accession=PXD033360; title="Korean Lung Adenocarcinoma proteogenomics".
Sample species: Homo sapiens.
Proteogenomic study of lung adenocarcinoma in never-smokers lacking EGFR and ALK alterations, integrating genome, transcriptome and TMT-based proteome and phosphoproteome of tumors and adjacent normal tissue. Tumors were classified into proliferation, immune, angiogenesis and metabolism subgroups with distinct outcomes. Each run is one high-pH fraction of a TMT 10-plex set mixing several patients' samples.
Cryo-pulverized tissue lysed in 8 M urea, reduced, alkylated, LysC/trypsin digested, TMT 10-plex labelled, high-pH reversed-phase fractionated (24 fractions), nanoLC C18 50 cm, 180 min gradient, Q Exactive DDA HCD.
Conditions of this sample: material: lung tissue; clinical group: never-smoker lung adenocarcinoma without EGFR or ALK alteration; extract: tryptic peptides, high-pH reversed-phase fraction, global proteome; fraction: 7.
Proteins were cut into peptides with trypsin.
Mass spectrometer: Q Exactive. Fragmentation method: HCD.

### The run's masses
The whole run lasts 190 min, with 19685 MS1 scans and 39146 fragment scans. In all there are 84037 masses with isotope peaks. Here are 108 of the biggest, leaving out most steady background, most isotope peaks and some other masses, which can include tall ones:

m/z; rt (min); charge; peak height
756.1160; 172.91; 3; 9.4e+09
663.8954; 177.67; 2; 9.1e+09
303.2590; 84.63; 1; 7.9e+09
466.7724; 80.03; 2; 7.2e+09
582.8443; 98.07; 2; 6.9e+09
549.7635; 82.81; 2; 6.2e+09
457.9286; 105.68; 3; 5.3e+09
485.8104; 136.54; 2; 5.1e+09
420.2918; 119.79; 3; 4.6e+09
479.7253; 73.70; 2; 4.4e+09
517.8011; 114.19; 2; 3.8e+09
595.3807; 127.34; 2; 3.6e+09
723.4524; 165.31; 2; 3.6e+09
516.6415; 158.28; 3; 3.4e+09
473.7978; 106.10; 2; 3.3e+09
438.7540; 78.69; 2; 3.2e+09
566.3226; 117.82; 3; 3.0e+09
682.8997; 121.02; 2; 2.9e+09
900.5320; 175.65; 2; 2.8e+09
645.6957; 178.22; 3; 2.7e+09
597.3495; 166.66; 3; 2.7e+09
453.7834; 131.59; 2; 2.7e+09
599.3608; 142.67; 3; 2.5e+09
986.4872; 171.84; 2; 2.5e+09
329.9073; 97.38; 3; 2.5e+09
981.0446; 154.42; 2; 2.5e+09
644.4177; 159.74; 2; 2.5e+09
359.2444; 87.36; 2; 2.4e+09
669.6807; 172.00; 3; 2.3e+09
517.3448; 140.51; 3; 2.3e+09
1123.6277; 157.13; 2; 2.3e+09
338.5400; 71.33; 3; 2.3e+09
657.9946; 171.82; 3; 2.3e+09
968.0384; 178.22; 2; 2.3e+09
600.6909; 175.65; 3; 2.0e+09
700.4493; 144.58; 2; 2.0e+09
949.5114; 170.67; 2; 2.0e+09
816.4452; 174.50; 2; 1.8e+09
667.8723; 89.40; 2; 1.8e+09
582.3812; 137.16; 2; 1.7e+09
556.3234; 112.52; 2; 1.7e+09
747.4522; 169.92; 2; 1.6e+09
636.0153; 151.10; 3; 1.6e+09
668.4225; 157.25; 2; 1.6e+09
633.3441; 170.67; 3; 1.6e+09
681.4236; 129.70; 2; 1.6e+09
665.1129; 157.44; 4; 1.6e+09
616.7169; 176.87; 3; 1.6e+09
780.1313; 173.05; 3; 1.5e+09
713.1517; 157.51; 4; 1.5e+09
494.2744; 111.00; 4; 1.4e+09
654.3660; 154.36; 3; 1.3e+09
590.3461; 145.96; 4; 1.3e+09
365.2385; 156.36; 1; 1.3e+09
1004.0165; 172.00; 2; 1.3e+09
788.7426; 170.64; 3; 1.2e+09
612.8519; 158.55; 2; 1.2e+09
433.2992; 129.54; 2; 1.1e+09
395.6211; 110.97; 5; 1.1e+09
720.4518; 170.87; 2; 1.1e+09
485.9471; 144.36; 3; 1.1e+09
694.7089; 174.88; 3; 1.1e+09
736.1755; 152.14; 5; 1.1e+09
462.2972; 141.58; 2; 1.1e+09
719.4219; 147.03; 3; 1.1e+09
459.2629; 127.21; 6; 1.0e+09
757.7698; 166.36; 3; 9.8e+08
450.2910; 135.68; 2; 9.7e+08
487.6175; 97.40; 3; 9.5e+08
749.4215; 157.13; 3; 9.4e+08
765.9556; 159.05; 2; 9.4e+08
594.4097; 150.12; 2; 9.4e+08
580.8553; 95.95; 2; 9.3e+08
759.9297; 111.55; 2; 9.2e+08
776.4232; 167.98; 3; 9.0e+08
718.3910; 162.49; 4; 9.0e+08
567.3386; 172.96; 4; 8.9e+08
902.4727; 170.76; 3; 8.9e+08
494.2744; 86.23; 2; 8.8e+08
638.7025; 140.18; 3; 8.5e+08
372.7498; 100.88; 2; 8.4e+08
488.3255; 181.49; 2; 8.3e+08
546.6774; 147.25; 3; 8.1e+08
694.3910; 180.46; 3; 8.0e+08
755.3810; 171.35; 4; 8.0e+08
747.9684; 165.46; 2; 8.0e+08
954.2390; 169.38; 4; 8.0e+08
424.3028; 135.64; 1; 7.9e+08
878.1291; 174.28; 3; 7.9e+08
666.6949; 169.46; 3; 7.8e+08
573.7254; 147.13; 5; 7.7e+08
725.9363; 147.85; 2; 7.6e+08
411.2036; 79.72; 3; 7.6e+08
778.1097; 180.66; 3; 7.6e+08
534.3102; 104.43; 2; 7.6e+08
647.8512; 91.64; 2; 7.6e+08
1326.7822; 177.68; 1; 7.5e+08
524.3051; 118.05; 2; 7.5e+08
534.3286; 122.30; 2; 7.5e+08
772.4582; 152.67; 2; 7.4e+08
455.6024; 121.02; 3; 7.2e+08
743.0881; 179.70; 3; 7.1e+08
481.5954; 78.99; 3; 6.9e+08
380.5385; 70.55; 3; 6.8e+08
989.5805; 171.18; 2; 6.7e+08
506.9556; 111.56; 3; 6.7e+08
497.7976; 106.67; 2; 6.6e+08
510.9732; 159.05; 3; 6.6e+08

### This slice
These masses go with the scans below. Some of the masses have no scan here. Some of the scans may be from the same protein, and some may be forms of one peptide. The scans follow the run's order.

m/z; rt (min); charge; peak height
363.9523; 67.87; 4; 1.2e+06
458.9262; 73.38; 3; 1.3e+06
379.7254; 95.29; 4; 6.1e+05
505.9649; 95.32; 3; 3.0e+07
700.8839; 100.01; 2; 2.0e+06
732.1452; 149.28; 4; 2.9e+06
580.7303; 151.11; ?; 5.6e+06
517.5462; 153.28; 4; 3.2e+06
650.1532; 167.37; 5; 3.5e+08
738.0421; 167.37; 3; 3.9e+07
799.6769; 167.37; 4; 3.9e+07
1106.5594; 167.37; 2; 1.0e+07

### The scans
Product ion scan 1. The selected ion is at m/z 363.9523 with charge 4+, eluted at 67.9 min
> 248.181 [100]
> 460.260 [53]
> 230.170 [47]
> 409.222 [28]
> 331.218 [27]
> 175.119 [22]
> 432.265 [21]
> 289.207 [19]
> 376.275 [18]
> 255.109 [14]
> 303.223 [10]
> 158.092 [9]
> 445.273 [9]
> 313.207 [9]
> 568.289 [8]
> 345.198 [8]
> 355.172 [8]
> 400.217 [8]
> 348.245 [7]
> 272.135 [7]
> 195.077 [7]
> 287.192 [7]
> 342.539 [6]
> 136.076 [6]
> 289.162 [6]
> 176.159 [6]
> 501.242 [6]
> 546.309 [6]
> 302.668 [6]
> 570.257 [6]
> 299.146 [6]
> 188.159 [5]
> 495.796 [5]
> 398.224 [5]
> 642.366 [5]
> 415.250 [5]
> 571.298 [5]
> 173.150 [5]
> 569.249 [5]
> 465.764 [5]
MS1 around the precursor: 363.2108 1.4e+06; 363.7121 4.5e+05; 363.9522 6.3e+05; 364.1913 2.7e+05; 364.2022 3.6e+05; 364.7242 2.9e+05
Peak annotations: -
Proposed sequence: unassigned

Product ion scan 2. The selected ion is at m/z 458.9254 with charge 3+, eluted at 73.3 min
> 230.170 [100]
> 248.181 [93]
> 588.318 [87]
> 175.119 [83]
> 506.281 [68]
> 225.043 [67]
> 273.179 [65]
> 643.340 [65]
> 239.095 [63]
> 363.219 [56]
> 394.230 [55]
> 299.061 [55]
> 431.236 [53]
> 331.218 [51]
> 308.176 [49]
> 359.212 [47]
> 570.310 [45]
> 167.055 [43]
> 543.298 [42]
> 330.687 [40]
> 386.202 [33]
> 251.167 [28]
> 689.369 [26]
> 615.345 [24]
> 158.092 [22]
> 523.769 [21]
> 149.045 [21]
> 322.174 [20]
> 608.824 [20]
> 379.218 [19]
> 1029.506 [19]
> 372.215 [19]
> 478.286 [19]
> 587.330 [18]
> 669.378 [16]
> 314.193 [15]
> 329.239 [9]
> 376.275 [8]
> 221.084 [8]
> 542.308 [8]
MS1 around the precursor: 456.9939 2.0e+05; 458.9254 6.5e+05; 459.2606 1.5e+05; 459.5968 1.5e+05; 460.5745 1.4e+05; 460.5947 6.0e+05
Peak annotations: [(158.092, "y1-NH3"), (175.119, "y1"), (230.170, "cleaved tag"), (329.239, "b1"), (394.230, "y7^2"), (431.236, "y4"), (523.769, "y10^2"), (570.310, "b4-H2O"), (588.318, "b4"), (669.378, "y6-NH3"), (689.369, "b5"), (1029.506, "y10-NH3")]
Proposed sequence: [TMT6plex]-VGSDTVRGQAR
Conf.: high, 99%
From: Lysyl oxidase homolog 1 (LOXL1, Q08397)

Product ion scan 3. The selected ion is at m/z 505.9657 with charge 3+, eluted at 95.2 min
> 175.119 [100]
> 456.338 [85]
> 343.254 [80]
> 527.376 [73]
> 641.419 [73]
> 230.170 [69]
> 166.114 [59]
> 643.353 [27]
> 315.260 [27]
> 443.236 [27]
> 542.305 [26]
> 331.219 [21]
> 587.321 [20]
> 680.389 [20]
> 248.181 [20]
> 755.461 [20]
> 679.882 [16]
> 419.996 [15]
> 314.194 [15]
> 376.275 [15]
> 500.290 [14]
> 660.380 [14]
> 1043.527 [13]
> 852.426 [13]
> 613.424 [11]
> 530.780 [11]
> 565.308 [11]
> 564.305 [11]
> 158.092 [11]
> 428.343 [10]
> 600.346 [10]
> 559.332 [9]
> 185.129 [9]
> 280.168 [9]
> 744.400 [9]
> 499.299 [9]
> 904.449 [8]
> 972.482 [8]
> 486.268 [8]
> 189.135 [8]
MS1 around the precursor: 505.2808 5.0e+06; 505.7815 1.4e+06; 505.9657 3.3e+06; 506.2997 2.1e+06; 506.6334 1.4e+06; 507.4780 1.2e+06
Peak annotations: [(158.092, "y1-NH3"), (166.114, "y2^2"), (175.119, "y1"), (185.129, "IA internal"), (230.170, "cleaved tag"), (280.168, "y4^2"), (314.194, "y2-NH3"), (315.260, "a1"), (331.219, "y2"), (343.254, "b1"), (428.343, "a2"), (443.236, "y3-NH3"), (456.338, "b2"), (486.268, "TVER internal"), (500.290, "p-NH3^3"), (527.376, "b3"), (530.780, "y9^2"), (542.305, "y4-NH3"), (559.332, "y4"), (587.321, "y10^2"), (613.424, "a4"), (641.419, "b4"), (643.353, "y5-NH3"), (660.380, "y5"), (744.400, "y6-NH3"), (755.461, "b5"), (972.482, "y8-NH3"), (1043.527, "y9-NH3")]
Proposed sequence: [TMT6plex]-LIANNTTVERR
Conf.: high, 99%
From: Actin-like protein 6A (ACTL6A, O96019)

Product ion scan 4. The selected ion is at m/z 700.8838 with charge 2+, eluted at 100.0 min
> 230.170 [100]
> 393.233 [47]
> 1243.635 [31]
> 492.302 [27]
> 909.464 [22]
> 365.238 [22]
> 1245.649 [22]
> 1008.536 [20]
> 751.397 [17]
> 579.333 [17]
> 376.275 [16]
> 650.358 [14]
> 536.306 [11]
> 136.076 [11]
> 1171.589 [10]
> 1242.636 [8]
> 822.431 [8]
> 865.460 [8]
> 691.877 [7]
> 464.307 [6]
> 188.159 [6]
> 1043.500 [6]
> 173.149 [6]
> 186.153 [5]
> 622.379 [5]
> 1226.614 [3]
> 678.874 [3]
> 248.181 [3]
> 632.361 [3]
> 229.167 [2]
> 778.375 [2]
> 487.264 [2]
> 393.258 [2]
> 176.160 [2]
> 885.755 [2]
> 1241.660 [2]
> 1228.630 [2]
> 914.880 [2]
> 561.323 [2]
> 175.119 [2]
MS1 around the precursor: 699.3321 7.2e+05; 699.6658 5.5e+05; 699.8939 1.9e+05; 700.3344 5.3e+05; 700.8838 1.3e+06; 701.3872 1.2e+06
Peak annotations: [(136.076, "Imm-Y"), (230.170, "cleaved tag"), (365.238, "a1"), (376.275, "y1"), (393.233, "b1"), (464.307, "a2"), (492.302, "b2"), (536.306, "y2"), (561.323, "b3-H2O"), (579.333, "b3"), (632.361, "b4-H2O"), (691.877, "p-H2O^2"), (751.397, "y4"), (822.431, "y5"), (865.460, "b6"), (909.464, "y6"), (1008.536, "y7")]
Proposed sequence: [TMT6plex]-YVSATNC[Carbamidomethyl]K[TMT6plex]
Conf.: high, 99%
From: Lysyl oxidase homolog 1 (LOXL1, Q08397)

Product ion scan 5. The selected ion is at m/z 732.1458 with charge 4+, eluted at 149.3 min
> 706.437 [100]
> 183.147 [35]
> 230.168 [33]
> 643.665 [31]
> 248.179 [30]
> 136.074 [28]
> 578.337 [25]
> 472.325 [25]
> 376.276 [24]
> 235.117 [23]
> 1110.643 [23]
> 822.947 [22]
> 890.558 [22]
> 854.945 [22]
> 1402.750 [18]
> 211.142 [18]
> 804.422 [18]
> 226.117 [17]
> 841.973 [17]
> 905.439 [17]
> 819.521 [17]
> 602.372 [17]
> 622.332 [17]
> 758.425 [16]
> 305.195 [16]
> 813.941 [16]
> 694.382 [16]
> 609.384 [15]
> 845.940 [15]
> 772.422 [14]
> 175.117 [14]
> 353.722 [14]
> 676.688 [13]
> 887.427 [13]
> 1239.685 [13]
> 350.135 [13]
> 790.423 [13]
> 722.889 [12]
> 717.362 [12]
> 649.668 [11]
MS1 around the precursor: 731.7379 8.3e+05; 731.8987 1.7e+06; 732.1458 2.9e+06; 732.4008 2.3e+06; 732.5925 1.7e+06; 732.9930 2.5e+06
Peak annotations: [(230.168, "cleaved tag"), (376.276, "y1"), (578.337, "y3"), (717.362, "b5"), (841.973, "y11^2"), (887.427, "b7-H2O"), (905.439, "b7")]
Proposed sequence: [TMT6plex]-DVEGSTSPQIGDK[TMT6plex]VEFSISDK[TMT6plex]
Conf.: fairly high, 90%
From: Cold shock domain-containing protein E1 (CSDE1, O75534)

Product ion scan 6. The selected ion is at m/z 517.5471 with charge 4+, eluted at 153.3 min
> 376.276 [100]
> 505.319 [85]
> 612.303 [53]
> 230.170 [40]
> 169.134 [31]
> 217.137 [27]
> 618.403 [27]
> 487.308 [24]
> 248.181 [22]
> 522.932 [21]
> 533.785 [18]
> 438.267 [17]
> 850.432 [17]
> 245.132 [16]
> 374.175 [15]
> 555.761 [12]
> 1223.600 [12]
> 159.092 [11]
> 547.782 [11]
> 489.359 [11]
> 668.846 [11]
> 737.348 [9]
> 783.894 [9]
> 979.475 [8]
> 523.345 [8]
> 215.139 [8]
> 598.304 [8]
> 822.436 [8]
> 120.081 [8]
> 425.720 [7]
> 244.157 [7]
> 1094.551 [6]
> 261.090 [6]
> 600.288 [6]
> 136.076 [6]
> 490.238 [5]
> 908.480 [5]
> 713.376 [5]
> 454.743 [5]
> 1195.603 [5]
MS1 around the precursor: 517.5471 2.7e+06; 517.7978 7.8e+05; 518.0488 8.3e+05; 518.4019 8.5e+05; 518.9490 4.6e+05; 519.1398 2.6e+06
Peak annotations: [(159.092, "Imm-W"), (217.137, "a2"), (230.170, "cleaved tag"), (244.157, "y2-H2O^2"), (245.132, "b2"), (261.090, "ME internal"), (374.175, "b3"), (376.276, "y1"), (454.743, "b7^2"), (487.308, "y6^2"), (505.319, "y2"), (547.782, "b8^2"), (600.288, "RQWE internal"), (612.303, "b9^2"), (618.403, "y3"), (668.846, "b10^2"), (908.480, "b7"), (1094.551, "b8"), (1195.603, "a9"), (1223.600, "b9")]
Proposed sequence: LMELHRQWELLLEK[TMT6plex]
Conf.: high, 99%
From: Spectrin alpha chain, non-erythrocytic 1 (SPTAN1, Q13813)

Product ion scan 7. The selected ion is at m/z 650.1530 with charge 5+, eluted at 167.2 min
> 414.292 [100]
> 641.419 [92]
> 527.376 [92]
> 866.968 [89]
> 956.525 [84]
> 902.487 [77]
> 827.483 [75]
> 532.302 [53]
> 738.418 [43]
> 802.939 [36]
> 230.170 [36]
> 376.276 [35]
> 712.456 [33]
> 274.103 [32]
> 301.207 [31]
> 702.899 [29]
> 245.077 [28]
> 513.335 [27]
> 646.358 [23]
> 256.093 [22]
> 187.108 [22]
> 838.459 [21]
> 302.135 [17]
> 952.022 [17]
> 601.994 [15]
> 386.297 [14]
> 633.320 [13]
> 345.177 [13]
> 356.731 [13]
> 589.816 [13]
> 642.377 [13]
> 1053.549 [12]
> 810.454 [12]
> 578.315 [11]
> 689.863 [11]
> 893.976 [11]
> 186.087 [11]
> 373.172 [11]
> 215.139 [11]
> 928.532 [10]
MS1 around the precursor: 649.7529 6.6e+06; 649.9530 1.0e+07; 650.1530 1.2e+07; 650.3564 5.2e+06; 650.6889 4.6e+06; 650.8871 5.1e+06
Peak annotations: [(186.087, "NA internal"), (230.170, "cleaved tag"), (245.077, "DE internal"), (256.093, "ASD-H2O internal"), (274.103, "ASD internal"), (301.207, "b1"), (302.135, "SDV internal"), (373.172, "ASDV internal"), (376.276, "y1"), (386.297, "a2"), (414.292, "b2"), (513.335, "y2"), (527.376, "b3"), (532.302, "y6^2"), (578.315, "y13^3"), (589.816, "y7^2"), (601.994, "y14^3"), (641.419, "b4"), (642.377, "y3"), (646.358, "y8^2"), (702.899, "y9^2"), (712.456, "b5"), (738.418, "y10^2"), (802.939, "y11^2"), (810.454, "b6-NH3"), (827.483, "b6"), (838.459, "y12^2"), (866.968, "y13^2"), (893.976, "y14-NH3^2"), (902.487, "y14^2"), (928.532, "a7"), (952.022, "y15^2"), (956.525, "b7")]
Proposed sequence: [TMT6plex]-ALINADELASDVAGAEALLDRHQEHK[TMT6plex] selected as M+2
Conf.: high, 99%
From: Spectrin alpha chain, non-erythrocytic 1 (SPTAN1, Q13813)

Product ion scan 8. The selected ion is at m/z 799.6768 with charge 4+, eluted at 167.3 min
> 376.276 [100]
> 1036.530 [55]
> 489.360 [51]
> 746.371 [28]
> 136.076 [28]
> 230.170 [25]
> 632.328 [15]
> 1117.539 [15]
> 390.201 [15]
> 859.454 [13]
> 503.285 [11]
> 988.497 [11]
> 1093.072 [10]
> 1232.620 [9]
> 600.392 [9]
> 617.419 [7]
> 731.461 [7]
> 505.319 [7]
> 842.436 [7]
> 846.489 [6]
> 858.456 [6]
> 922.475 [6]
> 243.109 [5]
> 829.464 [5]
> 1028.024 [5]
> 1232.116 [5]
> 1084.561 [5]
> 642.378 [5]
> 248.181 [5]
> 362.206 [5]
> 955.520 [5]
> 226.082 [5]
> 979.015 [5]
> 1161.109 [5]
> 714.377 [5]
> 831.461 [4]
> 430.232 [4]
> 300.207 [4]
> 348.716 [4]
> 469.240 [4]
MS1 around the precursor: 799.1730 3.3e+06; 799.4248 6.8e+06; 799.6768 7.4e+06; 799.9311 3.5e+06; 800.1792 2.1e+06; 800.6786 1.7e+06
Peak annotations: [(136.076, "Imm-Y"), (230.170, "cleaved tag"), (243.109, "NQ internal"), (362.206, "a1"), (376.276, "y1"), (390.201, "b1"), (489.360, "y2"), (503.285, "b2"), (600.392, "y3-NH3"), (617.419, "y3"), (632.328, "b3"), (731.461, "y4"), (746.371, "b4"), (829.464, "y5-NH3"), (831.461, "a5"), (842.436, "b5-NH3"), (846.489, "y5"), (859.454, "b5"), (922.475, "b13^2"), (979.015, "b14^2"), (988.497, "b6"), (1028.024, "b15-NH3^2"), (1036.530, "b15^2"), (1084.561, "b16-NH3^2"), (1093.072, "b16^2"), (1117.539, "b7"), (1232.116, "b18^2"), (1232.620, "b18^2 isotope")]
Proposed sequence: [TMT6plex]-C[Carbamidomethyl]IENLEELQSLRELDLYDNQIK[TMT6plex] selected as M+2
Conf.: high, 99%
From: Protein phosphatase 1 regulatory subunit 7 (PPP1R7, Q15435)

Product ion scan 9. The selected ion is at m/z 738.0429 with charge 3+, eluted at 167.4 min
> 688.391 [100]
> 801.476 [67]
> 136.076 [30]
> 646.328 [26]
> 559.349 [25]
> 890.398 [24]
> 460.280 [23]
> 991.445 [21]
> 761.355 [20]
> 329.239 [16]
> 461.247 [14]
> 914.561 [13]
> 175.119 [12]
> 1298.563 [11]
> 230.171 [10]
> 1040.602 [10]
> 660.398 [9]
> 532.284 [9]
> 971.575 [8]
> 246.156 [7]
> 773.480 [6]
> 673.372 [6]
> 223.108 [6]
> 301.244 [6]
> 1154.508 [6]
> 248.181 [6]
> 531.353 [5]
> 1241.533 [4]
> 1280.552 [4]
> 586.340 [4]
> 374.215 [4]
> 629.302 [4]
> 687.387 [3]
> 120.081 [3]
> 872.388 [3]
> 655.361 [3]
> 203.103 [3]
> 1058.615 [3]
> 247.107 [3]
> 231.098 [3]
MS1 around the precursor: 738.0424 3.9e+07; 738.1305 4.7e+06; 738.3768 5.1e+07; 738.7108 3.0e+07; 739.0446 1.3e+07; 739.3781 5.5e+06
Peak annotations: [(136.076, "Imm-Y"), (175.119, "y1"), (203.103, "TE-CO internal"), (230.171, "cleaved tag"), (231.098, "TE internal"), (246.156, "y2"), (301.244, "a1"), (329.239, "b1"), (374.215, "y3"), (460.280, "b2"), (461.247, "y4"), (531.353, "a3"), (532.284, "y5"), (559.349, "b3"), (629.302, "y6-NH3"), (646.328, "y6"), (660.398, "a4"), (688.391, "b4"), (761.355, "y7"), (773.480, "a5"), (801.476, "b5"), (872.388, "y8-H2O"), (890.398, "y8"), (914.561, "b6"), (971.575, "b7"), (991.445, "y9"), (1040.602, "b8-H2O"), (1058.615, "b8"), (1154.508, "y10"), (1241.533, "y11"), (1280.552, "y12-H2O"), (1298.563, "y12")]
Proposed sequence: [TMT6plex]-VMVELLGSYTEDNASQAR
Conf.: high, 99%
From: Eukaryotic translation initiation factor 3 subunit M (EIF3M, Q7L2H7)

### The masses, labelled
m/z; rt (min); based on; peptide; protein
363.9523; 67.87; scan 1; unlabelled; -
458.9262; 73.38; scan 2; [TMT6plex]-VGSDTVRGQAR; LOXL1
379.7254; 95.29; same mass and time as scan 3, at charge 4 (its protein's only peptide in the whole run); [TMT6plex]-LIANNTTVERR; ACTL6A (rests on one peptide)
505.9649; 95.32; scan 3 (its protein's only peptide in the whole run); [TMT6plex]-LIANNTTVERR; ACTL6A (rests on one peptide)
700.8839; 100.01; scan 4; [TMT6plex]-YVSATNC[Carbamidomethyl]K[TMT6plex]; LOXL1
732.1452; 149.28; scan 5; [TMT6plex]-DVEGSTSPQIGDK[TMT6plex]VEFSISDK[TMT6plex]; CSDE1
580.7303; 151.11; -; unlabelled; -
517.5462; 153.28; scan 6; LMELHRQWELLLEK[TMT6plex]; SPTAN1
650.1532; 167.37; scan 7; [TMT6plex]-ALINADELASDVAGAEALLDRHQEHK[TMT6plex] selected as M+2; SPTAN1
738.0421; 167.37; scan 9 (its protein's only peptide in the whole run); [TMT6plex]-VMVELLGSYTEDNASQAR; EIF3M (rests on one peptide)
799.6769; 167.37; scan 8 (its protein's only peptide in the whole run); [TMT6plex]-C[Carbamidomethyl]IENLEELQSLRELDLYDNQIK[TMT6plex] selected as M+2; PPP1R7 (rests on one peptide)
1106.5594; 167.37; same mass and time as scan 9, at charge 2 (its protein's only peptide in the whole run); [TMT6plex]-VMVELLGSYTEDNASQAR; EIF3M (rests on one peptide)

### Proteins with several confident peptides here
- Scans 2 and 4: 2 peptides of Lysyl oxidase homolog 1 (LOXL1, Q08397). These scans cover residues 106-116 and 563-570 of its 574 residues.
- Scans 6 and 7: 2 peptides of Spectrin alpha chain, non-erythrocytic 1 (SPTAN1, Q13813). These scans cover residues 124-137 and 382-407 of its 2472 residues.